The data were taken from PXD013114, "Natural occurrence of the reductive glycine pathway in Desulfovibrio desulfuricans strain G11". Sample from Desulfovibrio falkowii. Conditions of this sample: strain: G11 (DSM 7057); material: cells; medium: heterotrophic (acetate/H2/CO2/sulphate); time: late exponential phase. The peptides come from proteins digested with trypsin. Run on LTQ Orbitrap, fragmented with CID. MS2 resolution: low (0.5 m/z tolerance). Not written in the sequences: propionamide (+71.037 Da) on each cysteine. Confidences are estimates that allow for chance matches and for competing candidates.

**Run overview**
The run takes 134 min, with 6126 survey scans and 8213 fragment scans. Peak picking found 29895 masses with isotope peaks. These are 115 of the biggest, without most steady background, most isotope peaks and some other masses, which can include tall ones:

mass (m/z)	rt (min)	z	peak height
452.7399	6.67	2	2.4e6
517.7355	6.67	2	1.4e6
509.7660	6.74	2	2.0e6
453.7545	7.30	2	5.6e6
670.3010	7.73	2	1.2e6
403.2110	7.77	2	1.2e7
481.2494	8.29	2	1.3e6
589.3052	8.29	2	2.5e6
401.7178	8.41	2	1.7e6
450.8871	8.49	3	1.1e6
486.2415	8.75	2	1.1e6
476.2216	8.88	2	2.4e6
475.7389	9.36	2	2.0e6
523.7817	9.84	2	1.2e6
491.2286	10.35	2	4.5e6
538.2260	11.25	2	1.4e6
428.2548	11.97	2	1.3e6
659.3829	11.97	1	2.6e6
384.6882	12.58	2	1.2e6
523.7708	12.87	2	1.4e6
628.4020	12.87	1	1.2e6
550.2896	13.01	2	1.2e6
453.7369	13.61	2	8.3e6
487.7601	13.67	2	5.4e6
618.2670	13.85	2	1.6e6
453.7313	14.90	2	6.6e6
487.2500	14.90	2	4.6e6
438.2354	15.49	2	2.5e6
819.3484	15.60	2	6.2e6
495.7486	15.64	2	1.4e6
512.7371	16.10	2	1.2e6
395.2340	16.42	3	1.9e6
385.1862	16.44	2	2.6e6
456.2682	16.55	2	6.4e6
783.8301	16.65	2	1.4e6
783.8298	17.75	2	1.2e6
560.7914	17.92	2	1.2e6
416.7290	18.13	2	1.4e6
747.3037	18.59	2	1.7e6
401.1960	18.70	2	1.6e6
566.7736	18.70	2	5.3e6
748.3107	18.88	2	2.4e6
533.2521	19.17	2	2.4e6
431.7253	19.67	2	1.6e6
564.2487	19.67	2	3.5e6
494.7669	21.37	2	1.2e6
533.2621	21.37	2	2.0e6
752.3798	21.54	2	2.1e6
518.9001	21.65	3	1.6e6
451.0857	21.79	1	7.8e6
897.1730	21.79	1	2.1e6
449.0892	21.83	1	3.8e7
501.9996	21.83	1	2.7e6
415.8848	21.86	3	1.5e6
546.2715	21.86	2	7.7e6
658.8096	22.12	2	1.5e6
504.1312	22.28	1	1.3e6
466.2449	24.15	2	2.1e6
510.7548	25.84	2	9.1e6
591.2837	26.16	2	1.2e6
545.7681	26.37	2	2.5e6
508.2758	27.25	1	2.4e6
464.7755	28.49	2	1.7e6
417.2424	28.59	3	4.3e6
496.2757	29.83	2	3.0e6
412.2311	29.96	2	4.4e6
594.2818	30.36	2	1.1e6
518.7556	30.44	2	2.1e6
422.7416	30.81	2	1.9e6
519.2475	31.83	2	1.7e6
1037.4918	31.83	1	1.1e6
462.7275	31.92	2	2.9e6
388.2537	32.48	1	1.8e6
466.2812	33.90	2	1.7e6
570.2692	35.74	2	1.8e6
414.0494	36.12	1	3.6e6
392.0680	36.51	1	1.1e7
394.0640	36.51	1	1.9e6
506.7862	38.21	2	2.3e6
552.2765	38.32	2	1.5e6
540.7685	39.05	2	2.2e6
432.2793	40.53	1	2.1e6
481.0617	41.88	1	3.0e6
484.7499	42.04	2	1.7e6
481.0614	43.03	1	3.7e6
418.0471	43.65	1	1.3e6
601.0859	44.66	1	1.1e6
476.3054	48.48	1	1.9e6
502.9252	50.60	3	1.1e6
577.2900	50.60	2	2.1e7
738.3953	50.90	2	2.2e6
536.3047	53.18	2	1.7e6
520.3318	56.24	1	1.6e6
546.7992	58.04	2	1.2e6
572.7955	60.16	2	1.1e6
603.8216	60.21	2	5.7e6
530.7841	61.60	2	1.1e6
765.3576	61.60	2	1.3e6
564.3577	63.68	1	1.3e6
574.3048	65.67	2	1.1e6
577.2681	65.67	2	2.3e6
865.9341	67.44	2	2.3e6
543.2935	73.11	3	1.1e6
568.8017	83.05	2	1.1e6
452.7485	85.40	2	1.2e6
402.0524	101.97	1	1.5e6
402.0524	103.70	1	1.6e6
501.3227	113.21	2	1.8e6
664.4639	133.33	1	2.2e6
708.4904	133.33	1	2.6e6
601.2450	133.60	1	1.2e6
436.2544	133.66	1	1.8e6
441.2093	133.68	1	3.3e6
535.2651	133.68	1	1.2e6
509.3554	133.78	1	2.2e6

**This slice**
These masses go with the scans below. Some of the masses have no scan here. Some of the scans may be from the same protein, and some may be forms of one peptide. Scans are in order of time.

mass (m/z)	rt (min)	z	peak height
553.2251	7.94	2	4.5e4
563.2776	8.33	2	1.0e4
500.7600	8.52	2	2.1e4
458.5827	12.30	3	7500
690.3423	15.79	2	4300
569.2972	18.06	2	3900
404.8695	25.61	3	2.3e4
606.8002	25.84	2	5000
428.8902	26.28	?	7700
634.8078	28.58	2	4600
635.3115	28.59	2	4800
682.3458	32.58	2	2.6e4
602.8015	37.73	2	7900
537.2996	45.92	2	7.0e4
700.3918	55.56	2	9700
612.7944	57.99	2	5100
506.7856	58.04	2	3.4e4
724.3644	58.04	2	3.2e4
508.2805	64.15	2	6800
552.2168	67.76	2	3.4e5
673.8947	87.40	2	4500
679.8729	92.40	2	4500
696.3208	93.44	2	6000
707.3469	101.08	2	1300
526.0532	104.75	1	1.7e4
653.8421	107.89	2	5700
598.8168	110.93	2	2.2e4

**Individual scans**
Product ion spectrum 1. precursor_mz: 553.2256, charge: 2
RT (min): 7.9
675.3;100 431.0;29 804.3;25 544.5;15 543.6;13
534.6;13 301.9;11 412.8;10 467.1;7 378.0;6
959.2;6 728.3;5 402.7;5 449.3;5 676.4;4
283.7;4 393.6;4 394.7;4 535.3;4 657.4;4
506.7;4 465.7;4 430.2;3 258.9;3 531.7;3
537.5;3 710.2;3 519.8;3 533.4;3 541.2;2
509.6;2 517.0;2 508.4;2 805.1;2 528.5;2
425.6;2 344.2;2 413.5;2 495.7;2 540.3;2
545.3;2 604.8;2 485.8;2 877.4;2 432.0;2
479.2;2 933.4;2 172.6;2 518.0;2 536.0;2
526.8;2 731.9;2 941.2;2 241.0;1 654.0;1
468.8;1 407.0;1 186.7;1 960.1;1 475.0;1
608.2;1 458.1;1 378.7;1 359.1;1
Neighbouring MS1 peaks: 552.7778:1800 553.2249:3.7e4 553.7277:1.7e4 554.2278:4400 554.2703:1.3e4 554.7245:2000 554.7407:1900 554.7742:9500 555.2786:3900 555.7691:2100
Labelled peaks: 378.0: y(3) | 449.3: y(4) | 675.3: y(6) | 804.3: y(7) | 402.7: y(7)++ | 301.9: b(3) | 431.0: b(4) | 728.3: b(7) | 959.2: b(9) | 710.2: b(7)-H2O | 544.5: precursor-H2O++ | 432.0: b(4) 13C | 676.4: y(6) 13C | 960.1: b(9) 13C
Proposed sequence: DGEEPEAGCK - 99%

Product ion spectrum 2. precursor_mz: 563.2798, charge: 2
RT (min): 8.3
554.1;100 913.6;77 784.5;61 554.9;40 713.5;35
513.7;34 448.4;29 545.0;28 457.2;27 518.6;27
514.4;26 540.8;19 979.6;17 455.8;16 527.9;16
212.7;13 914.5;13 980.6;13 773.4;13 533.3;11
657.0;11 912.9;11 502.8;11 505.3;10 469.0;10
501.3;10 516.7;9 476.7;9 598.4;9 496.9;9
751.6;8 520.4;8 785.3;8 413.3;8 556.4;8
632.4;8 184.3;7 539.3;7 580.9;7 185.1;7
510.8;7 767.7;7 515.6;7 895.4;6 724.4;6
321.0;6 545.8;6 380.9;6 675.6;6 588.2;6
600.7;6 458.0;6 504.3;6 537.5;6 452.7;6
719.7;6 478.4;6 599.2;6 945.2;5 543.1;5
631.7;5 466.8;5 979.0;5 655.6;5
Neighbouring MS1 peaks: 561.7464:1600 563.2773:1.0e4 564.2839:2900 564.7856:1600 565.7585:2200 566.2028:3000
Labelled peaks: 469.0: y(4) | 598.4: y(5) | 713.5: y(6) | 784.5: y(7) | 913.6: y(8) | 457.2: y(8)++ | 513.7: y(9)++ | 413.3: b(4) | 979.6: b(9) | 895.4: y(8)-H2O | 185.1: a(2) | 554.1: precursor-H2O++ | 785.3: y(7) 13C | 914.5: y(8) 13C | 980.6: b(9) 13C
Proposed sequence: VLEADEANHK - 99%

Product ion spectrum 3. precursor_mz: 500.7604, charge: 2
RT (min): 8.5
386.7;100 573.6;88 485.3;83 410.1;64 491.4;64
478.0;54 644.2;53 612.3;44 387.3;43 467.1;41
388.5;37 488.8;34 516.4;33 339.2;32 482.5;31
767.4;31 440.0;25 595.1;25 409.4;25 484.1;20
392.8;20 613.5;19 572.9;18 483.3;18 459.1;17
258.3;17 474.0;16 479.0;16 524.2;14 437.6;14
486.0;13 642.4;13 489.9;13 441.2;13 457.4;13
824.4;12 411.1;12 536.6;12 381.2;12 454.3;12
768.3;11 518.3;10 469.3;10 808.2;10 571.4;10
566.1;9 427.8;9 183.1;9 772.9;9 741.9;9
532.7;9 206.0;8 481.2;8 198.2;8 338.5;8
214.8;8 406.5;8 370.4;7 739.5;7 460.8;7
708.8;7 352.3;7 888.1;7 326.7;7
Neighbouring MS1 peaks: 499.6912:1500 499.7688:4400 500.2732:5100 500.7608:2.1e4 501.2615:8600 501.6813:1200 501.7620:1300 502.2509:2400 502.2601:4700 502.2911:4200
Labelled peaks: 459.1: y(4) | 516.4: y(5) | 573.6: y(6) | 644.2: y(7) | 386.7: y(8)++ | 485.3: b(5) | 370.4: y(3)-H2O | 339.2: b(3)-H2O
Proposed sequence: EVQAGGANVR - 99%

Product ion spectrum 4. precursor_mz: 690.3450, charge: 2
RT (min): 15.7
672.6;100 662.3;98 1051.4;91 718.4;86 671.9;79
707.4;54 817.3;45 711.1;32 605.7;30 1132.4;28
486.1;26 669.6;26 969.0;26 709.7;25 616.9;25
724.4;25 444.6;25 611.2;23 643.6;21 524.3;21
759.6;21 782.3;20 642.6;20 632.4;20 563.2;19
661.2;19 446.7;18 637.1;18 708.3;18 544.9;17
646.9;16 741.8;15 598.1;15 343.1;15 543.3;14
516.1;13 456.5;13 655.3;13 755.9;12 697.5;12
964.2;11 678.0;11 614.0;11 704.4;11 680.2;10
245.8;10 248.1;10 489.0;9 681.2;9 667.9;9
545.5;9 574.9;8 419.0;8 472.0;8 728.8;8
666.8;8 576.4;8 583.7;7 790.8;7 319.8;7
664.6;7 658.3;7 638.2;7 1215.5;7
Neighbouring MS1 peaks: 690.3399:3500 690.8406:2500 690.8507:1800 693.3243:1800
Labelled peaks: 718.4: y(8) | 817.3: y(9) | 964.2: y(10) | 1051.4: y(11) | 646.9: y(14)++ | 563.2: b(6) | 662.3: b(7) | 1215.5: b(14)-H2O
Proposed sequence: SAAVSM[Oxidation]VPSSTGAAK - 99%

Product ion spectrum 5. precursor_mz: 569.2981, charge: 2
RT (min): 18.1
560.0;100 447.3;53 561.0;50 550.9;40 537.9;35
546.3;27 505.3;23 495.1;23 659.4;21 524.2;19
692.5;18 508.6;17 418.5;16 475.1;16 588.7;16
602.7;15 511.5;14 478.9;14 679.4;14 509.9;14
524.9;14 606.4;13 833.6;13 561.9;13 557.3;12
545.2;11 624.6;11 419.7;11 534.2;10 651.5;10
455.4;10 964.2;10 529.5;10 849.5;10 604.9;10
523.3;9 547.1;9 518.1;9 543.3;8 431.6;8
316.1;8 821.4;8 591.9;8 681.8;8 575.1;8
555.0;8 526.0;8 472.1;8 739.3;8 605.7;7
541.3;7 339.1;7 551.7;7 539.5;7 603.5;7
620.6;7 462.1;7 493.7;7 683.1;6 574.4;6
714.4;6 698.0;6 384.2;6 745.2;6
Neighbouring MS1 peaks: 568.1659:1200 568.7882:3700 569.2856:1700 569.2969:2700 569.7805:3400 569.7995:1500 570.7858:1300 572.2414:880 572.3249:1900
Labelled peaks: 475.1: y(4) | 546.3: y(5) | 659.4: y(6) | 447.3: y(8)++ | 316.1: b(3) | 574.4: b(5)-H2O | 560.0: precursor-H2O++
Proposed sequence: EDAYIAATRK - 99%

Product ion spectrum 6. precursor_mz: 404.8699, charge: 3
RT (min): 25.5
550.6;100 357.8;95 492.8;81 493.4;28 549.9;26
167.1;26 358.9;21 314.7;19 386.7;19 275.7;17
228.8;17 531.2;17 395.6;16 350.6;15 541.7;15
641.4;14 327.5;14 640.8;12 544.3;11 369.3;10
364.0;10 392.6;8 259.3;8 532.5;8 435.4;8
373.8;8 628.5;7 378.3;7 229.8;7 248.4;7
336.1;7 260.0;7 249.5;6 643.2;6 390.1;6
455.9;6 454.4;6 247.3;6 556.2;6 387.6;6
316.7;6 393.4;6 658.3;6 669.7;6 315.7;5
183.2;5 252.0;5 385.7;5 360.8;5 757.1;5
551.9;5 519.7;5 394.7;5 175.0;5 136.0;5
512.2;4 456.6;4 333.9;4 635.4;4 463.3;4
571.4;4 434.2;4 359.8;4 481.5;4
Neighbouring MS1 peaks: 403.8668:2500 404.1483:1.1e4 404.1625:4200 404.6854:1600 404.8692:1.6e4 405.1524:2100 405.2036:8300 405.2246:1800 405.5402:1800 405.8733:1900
Labelled peaks: 369.3: y(3) | 228.8: y(4)++ | 435.4: y(8)++ | 492.8: y(9)++ | 550.6: y(10)++ | 544.3: b(5) | 658.3: b(6)
Proposed sequence: IDDSINVSGHR - 99%

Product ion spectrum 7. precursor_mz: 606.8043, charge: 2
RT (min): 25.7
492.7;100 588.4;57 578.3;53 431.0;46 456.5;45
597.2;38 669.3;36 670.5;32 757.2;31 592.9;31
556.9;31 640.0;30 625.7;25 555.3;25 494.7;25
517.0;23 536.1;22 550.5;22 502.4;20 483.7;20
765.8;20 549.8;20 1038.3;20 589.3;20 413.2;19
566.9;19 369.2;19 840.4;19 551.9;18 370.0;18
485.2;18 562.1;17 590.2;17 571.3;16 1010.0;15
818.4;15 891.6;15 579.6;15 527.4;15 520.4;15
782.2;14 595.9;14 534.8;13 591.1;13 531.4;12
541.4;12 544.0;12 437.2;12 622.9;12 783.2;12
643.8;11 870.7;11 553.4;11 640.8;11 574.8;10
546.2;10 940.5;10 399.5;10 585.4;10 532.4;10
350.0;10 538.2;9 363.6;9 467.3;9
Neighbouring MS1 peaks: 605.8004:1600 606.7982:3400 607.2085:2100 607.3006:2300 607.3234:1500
Labelled peaks: 369.2: y(3) | 555.3: y(5) | 669.3: y(6) | 782.2: y(7) | 492.7: y(9)++ | 431.0: b(4) | 757.2: b(7) | 1038.3: b(10)
Proposed sequence: IDDSINVSGHR - 99%

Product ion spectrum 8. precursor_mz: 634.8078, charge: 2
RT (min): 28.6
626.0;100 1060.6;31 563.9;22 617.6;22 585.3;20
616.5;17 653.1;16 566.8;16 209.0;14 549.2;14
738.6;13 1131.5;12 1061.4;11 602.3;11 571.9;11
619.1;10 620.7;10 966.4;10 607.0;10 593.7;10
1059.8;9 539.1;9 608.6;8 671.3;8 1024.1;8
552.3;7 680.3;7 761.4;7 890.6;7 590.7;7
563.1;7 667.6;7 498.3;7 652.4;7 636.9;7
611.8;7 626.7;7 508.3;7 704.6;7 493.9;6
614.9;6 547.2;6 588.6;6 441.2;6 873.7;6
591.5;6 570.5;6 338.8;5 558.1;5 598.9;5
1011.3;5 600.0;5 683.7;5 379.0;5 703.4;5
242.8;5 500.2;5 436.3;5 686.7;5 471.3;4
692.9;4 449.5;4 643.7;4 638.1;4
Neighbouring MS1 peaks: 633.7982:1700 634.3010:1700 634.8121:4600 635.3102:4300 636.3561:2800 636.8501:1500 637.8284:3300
Labelled peaks: 761.4: y(6) | 1060.6: y(9) | 1131.5: y(10) | 209.0: b(2) | 379.0: b(4) | 508.3: b(5) | 966.4: b(9) | 703.4: b(7)-H2O | 626.0: precursor-H2O++ | 1061.4: y(9) 13C
Proposed sequence: HAGLENVNMQR - 98%

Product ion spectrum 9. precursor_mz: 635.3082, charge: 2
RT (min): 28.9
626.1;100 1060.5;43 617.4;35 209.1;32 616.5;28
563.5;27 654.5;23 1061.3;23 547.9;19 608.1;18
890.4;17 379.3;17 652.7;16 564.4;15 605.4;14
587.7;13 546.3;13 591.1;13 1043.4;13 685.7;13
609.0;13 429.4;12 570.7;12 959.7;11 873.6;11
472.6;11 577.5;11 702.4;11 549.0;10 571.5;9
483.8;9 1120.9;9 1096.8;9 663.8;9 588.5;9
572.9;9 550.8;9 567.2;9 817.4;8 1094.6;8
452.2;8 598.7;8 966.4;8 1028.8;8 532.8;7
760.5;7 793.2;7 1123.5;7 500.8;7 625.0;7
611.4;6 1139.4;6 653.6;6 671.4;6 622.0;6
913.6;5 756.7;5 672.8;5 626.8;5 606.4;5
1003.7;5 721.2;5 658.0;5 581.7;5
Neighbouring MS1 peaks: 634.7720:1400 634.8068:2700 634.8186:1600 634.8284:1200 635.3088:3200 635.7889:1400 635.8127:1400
Labelled peaks: 890.4: y(7) | 1060.5: y(9) | 209.1: b(2) | 379.3: b(4) | 966.4: b(9) | 483.8: b(9)++ | 1094.6: b(10) | 547.9: b(10)++ | 817.4: b(8)-H2O | 626.1: precursor-H2O++
Proposed sequence: HAGLENVNMQR as its M+1 isotope - 99%

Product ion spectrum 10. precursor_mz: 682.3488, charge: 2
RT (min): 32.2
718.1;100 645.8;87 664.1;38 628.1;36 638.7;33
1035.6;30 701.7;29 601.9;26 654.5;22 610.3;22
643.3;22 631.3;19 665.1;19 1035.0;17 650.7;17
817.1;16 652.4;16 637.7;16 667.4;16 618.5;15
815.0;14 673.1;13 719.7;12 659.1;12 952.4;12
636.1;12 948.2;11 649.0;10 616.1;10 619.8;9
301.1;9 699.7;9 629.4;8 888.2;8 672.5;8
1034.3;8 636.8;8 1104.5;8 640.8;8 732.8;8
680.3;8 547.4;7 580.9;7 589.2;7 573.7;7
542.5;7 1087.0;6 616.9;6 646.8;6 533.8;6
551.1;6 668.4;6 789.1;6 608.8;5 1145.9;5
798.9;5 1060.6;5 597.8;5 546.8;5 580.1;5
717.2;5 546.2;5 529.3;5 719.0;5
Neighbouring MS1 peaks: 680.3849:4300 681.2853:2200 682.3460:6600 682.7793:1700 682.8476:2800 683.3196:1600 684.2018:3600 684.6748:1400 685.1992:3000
Against scan 4, this peptide measures about 15.99 Da lighter. The peaks in common include that scan's y(8) and y(9). Moved by the same mass, divided by the ion's charge: scan 4's b(7) to 645.8, y(10) to 948.2, y(14)++ to 638.7.
Labelled peaks: 718.1: y(8) | 817.1: y(9) | 948.2: y(10) | 638.7: y(14)++ | 645.8: b(7) | 628.1: b(7)-H2O | 301.1: a(4) | 673.1: precursor-H2O++ | 646.8: b(7) 13C | 719.0: y(8) 13C
Proposed sequence: SAAVSMVPSSTGAAK - 90%

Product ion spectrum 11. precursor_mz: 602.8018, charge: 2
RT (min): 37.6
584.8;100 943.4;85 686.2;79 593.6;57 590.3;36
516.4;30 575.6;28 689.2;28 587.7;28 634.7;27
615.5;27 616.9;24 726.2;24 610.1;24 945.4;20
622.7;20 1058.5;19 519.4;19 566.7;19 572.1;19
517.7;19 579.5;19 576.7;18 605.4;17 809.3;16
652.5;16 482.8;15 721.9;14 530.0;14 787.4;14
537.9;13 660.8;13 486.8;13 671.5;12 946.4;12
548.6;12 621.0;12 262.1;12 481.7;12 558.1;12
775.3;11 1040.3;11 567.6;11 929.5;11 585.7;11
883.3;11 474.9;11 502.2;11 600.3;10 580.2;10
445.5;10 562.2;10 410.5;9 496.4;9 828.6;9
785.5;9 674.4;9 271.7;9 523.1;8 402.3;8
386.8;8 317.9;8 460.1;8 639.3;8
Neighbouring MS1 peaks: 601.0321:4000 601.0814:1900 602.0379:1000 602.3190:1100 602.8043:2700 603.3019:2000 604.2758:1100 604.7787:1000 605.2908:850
Labelled peaks: 402.3: y(4) | 516.4: y(5) | 615.5: y(6) | 686.2: y(7) | 828.6: y(9) | 943.4: y(10) | 262.1: b(2) | 590.3: b(6) | 689.2: b(7) | 945.4: b(10) | 1058.5: b(11) | 593.6: precursor-H2O++ | 946.4: b(10) 13C
Proposed sequence: SCDAAAVNAALK - 99%

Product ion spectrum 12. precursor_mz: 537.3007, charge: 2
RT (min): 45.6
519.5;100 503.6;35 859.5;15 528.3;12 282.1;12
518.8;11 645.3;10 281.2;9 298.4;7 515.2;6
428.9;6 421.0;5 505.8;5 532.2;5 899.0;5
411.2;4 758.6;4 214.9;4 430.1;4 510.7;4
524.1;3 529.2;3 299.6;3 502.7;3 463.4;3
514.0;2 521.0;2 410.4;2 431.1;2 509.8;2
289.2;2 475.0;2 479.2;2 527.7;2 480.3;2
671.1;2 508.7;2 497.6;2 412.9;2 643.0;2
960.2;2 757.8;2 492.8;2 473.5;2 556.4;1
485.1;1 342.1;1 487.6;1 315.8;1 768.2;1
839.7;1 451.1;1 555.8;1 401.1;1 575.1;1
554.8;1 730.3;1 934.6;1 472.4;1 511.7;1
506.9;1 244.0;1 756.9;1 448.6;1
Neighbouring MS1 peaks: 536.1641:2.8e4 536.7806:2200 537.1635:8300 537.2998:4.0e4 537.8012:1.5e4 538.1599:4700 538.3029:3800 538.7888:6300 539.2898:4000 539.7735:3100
Labelled peaks: 289.2: y(2) | 532.2: y(4) | 645.3: y(5) | 859.5: y(7) | 515.2: y(4)-NH3 | 298.4: b(3)-H2O | 411.2: b(4)-H2O | 528.3: precursor-H2O++
Proposed sequence: ITTLLNENR - 99%

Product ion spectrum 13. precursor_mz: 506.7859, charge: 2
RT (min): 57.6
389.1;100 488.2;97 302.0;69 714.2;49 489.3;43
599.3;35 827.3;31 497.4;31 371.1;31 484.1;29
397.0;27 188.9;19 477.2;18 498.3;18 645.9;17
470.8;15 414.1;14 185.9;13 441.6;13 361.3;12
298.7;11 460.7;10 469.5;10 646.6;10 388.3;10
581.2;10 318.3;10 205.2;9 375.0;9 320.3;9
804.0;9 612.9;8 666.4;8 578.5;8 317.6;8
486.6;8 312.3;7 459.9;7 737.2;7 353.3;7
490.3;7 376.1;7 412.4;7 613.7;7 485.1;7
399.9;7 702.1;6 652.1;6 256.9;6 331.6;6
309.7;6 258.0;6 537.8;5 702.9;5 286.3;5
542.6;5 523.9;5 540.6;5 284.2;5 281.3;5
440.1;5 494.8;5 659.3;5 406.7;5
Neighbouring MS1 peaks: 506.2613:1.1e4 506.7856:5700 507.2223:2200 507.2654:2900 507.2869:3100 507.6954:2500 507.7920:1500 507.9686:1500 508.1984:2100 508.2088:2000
Labelled peaks: 389.1: y(3) | 599.3: y(5) | 714.2: y(6) | 827.3: y(7) | 185.9: b(2) | 414.1: b(4) | 737.2: b(7) | 371.1: y(3)-H2O | 581.2: y(5)-H2O | 397.0: b(4)-NH3 | 497.4: precursor-H2O++
Proposed sequence: ANLDPILEK - 98%

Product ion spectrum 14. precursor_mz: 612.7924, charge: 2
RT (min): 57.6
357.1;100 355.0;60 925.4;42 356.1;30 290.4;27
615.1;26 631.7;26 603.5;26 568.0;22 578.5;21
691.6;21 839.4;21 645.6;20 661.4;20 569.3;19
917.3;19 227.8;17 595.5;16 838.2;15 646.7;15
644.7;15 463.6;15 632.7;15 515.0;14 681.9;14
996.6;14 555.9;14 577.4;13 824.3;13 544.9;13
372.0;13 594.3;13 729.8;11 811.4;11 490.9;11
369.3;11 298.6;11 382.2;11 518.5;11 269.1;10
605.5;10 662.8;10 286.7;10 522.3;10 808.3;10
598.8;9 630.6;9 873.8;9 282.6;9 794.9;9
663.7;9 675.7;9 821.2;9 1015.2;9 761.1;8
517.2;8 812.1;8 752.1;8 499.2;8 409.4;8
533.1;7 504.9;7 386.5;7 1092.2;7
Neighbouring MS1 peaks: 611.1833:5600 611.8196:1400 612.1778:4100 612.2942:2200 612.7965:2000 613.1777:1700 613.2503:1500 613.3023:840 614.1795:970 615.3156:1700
Labelled peaks: 838.2: y(6) | 925.4: y(7) | 996.6: y(8) | 499.2: y(8)++ | 555.9: y(9)++ | 533.1: b(5) | 821.2: b(7) | 369.3: b(4)-NH3 | 603.5: precursor-H2O++
Proposed sequence: LNASFNCIDR as its M+1 isotope - 95%

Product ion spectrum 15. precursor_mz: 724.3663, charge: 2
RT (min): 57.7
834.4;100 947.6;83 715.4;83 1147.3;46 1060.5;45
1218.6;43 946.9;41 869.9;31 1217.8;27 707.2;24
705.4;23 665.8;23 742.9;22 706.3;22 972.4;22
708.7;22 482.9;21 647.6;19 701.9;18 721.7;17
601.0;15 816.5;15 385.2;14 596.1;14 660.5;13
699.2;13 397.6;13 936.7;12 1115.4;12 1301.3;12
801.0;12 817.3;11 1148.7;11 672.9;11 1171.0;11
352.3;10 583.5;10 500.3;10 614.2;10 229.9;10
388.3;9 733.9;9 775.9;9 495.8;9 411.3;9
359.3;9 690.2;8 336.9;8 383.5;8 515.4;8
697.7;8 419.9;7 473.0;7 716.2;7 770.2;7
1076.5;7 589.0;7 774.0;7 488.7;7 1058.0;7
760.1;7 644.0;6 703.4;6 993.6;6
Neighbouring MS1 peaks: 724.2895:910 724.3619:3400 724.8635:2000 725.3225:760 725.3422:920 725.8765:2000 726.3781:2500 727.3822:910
Labelled peaks: 705.4: y(6) | 834.4: y(7) | 947.6: y(8) | 1060.5: y(9) | 1218.6: y(11) | 388.3: b(4) | 614.2: b(6) | 972.4: b(9) | 601.0: y(11)-H2O++ | 715.4: precursor-H2O++
Proposed sequence: TQASILENDDTLK - 99%

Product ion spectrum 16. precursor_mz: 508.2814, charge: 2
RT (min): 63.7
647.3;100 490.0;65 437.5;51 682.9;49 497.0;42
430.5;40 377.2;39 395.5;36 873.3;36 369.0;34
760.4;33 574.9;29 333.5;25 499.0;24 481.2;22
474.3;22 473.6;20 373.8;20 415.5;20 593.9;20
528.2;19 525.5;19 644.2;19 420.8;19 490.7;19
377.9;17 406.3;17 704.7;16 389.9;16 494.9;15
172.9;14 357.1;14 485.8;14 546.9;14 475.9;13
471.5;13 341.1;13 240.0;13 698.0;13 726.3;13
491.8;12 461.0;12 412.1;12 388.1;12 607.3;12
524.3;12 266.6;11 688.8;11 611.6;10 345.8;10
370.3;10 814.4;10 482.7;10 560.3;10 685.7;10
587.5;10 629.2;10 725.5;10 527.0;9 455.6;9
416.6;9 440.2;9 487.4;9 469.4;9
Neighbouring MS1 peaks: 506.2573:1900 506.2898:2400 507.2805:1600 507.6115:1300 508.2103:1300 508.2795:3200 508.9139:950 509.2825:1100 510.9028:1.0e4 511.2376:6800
Labelled peaks: 461.0: y(4) | 647.3: y(5) | 760.4: y(6) | 873.3: y(7) | 437.5: y(7)++ | 369.0: b(4)
Proposed sequence: AALIWQGEK - 98%

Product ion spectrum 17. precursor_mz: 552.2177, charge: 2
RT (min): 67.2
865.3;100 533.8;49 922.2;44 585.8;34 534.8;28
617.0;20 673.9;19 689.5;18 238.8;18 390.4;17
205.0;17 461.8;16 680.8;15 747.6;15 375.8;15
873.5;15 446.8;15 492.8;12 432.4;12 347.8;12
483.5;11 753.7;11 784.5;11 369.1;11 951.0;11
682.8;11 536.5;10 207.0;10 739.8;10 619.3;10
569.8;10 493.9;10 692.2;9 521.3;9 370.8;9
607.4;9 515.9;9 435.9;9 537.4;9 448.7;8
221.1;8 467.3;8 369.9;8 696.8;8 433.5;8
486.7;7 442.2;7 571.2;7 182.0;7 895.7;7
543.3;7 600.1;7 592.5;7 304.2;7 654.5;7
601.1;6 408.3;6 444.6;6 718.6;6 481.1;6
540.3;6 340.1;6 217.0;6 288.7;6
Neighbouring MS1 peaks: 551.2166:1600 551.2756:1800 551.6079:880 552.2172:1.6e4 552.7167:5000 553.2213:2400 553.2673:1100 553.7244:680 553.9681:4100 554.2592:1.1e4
Labelled peaks: 182.0: y(1) | 238.8: y(2) | 617.0: b(5) | 865.3: b(7) | 922.2: b(8) | 600.1: b(5)-NH3
Proposed sequence: CGPCNTFGY - 95%

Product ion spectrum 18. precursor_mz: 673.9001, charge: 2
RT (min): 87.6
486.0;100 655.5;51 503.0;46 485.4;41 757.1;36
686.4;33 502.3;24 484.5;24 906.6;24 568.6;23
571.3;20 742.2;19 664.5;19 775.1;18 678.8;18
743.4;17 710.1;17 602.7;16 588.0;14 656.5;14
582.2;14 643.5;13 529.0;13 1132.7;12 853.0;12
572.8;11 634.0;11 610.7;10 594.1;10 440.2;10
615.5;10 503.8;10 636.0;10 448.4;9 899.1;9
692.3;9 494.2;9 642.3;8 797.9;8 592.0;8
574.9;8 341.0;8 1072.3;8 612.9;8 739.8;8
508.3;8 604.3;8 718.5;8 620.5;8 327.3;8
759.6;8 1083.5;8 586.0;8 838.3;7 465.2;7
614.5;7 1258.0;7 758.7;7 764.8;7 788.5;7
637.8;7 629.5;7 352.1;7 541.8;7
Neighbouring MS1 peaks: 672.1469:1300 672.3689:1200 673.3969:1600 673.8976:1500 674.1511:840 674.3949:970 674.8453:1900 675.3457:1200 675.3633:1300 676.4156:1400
Labelled peaks: 571.3: y(5) | 642.3: y(6) | 906.6: y(8) | 1132.7: y(10) | 327.3: b(3) | 440.2: b(4) | 686.4: b(6)-H2O | 664.5: precursor-H2O++
Proposed sequence: VNILYTAPTVVR as its M+1 isotope - 99%

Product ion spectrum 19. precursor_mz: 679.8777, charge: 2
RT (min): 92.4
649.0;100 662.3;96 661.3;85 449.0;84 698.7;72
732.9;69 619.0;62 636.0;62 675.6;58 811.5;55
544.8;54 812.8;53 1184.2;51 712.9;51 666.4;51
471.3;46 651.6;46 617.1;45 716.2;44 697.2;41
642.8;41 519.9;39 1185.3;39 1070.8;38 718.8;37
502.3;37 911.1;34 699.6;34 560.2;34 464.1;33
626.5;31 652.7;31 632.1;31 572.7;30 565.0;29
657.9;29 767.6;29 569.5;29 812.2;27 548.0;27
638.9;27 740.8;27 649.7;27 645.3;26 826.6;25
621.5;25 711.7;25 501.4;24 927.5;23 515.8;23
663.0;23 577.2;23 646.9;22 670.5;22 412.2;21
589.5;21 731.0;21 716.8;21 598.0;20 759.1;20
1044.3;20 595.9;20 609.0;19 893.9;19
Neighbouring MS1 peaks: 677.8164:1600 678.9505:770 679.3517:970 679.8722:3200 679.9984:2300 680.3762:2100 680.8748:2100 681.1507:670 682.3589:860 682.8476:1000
Labelled peaks: 811.5: y(7) | 449.0: b(4) | 548.0: b(5) | 732.9: b(7) | 1184.2: b(11) | 812.2: b(8)-H2O | 670.5: precursor-H2O++ | 1185.3: b(11) 13C
Proposed sequence: GYDIVQGPQLLR - 35%

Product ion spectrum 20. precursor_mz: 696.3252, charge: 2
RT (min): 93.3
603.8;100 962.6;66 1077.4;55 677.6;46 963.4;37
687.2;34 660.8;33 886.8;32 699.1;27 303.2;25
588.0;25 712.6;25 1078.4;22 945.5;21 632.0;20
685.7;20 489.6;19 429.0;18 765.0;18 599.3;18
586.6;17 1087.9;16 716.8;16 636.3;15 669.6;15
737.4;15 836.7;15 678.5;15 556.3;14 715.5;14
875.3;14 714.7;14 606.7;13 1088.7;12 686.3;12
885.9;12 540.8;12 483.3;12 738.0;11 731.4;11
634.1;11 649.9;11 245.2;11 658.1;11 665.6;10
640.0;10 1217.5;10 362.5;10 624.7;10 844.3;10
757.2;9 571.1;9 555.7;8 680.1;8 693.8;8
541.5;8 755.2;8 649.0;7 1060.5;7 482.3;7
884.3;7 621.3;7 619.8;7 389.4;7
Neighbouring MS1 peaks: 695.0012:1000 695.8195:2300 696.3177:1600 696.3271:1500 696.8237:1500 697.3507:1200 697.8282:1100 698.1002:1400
Labelled peaks: 303.2: y(3) | 636.3: y(5) | 962.6: y(8) | 1077.4: y(9) | 603.8: y(10)++ | 660.8: y(11)++ | 429.0: b(4) | 755.2: b(7) | 945.5: y(8)-NH3 | 737.4: b(7)-H2O | 884.3: b(8)-H2O | 687.2: precursor-H2O++ | 963.4: y(8) 13C | 1078.4: y(9) 13C
Proposed sequence: ALEDPNDFWGAR as its M+1 isotope - 99%

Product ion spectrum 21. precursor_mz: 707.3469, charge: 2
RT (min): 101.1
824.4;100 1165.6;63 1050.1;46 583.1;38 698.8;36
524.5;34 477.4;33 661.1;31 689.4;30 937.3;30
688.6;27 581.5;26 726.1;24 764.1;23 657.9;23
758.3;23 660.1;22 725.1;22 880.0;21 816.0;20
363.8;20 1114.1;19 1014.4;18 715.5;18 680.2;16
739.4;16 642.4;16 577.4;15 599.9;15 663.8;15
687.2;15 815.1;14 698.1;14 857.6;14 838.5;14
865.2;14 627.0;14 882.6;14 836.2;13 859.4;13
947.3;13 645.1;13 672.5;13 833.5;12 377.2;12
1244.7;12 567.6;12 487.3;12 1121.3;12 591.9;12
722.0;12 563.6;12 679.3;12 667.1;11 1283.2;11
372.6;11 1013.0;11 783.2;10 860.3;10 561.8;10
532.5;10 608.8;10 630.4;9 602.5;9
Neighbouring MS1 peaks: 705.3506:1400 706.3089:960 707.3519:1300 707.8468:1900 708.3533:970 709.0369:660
Labelled peaks: 377.2: y(3) | 524.5: y(4) | 581.5: y(5) | 824.4: y(7) | 1165.6: y(10) | 583.1: y(10)++ | 477.4: b(4) | 833.5: b(7) | 698.8: precursor-H2O++
Proposed sequence: TFDLINEGFTEK - 99%

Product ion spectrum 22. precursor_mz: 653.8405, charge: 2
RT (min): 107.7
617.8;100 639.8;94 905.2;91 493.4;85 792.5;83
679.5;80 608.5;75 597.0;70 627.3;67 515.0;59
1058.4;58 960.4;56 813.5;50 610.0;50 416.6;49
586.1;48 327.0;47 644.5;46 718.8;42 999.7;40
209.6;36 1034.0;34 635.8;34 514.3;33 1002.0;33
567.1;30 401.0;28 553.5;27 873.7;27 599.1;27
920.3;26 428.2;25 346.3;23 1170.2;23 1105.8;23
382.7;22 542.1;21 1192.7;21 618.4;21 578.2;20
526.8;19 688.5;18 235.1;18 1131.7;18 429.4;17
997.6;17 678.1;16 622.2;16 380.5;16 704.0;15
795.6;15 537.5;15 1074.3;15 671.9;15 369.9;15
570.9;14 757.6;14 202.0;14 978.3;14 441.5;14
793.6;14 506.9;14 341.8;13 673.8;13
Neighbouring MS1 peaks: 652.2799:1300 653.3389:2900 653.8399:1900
Labelled peaks: 346.3: y(3) | 493.4: y(4) | 679.5: y(6) | 792.5: y(7) | 1105.8: y(10) | 553.5: y(10)++ | 1192.7: y(11) | 597.0: y(11)++ | 514.3: b(5) | 627.3: b(6) | 813.5: b(8) | 960.4: b(9) | 1131.7: b(11) | 644.5: precursor-H2O++ | 793.6: y(7) 13C
Proposed sequence: LSAELLDAFNGR as its M+1 isotope - 98%

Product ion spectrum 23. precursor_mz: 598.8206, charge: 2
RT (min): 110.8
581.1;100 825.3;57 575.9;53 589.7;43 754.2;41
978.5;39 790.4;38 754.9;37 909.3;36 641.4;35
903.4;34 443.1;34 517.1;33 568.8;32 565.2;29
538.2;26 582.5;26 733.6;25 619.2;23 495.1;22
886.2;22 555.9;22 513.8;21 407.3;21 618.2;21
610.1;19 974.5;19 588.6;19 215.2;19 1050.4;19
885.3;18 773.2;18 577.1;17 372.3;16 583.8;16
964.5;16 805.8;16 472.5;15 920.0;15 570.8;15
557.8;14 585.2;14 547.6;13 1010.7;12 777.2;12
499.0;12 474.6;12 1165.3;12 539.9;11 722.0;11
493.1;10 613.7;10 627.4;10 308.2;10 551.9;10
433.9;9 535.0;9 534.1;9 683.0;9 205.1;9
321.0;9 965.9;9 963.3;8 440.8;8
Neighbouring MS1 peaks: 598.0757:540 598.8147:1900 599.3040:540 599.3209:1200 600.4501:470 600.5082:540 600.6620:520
Labelled peaks: 407.3: y(3) | 641.4: y(5) | 754.2: y(6) | 825.3: y(7) | 1010.7: y(9) | 372.3: b(4) | 443.1: b(5) | 627.4: b(7) | 790.4: b(8) | 903.4: b(9) | 1050.4: b(10) | 538.2: b(6)-H2O | 885.3: b(9)-H2O | 589.7: precursor-H2O++
Proposed sequence: ADNAALAYLFK - 99%

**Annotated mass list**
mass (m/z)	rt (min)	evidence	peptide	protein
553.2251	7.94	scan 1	DGEEPEAGCK	acs
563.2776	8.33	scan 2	VLEADEANHK	acs
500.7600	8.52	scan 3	EVQAGGANVR	thrS
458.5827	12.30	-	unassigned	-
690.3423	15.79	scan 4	SAAVSM[Oxidation]VPSSTGAAK	Glyceraldehyde-3-phosphate dehydrogenase (A0ABQ0EBS4)
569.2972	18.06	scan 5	EDAYIAATRK	TRAP transporter substrate-binding protein (A0ABQ0E6L5)
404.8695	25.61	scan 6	IDDSINVSGHR	acs
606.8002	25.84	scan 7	IDDSINVSGHR	acs
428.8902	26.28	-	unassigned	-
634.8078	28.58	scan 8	HAGLENVNMQR	acs
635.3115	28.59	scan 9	HAGLENVNMQR as its M+1 isotope	acs
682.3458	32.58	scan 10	SAAVSMVPSSTGAAK	Glyceraldehyde-3-phosphate dehydrogenase (A0ABQ0EBS4)
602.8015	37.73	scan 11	SCDAAAVNAALK	Glyceraldehyde-3-phosphate dehydrogenase (A0ABQ0EBS4)
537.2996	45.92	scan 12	ITTLLNENR	acs
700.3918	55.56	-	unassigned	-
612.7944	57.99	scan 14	LNASFNCIDR as its M+1 isotope	acs
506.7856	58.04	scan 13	ANLDPILEK	acs
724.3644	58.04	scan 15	TQASILENDDTLK	HdeA/HdeB family protein (A0ABQ0E4D0)
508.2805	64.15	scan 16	AALIWQGEK	acs
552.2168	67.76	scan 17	CGPCNTFGY	-
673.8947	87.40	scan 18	VNILYTAPTVVR as its M+1 isotope	acs
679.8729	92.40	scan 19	GYDIVQGPQLLR (only a guess)	thrS, if the peptide is right
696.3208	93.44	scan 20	ALEDPNDFWGAR as its M+1 isotope	acs
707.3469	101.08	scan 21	TFDLINEGFTEK	TRAP transporter substrate-binding protein (A0ABQ0E6L5)
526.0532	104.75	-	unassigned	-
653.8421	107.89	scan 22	LSAELLDAFNGR as its M+1 isotope	rpsG
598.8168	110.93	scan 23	ADNAALAYLFK	Glyceraldehyde-3-phosphate dehydrogenase (A0ABQ0EBS4)

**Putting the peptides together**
- Scans 1, 2, 6, 7, 8, 9, 12, 13, 14, 16, 18 and 20: 10 peptides of Acetate--CoA ligase (acs, A0ABQ0E5F7). These scans cover residues 6-14, 41-52, 66-75, 84-93, 103-111, 210-218, 230-240, 362-373, 466-475 and 529-539 of its 682 residues.
- Scans 4, 10, 11 and 23: 3 peptides of Glyceraldehyde-3-phosphate dehydrogenase (gap_2, A0ABQ0EBS4). These scans cover residues 36-46, 199-213 and 250-261 of its 334 residues.
- Scans 5 and 21: 2 peptides of TRAP transporter substrate-binding protein (Defa_08100, A0ABQ0E6L5). These scans cover residues 75-84 and 126-137 of its 334 residues.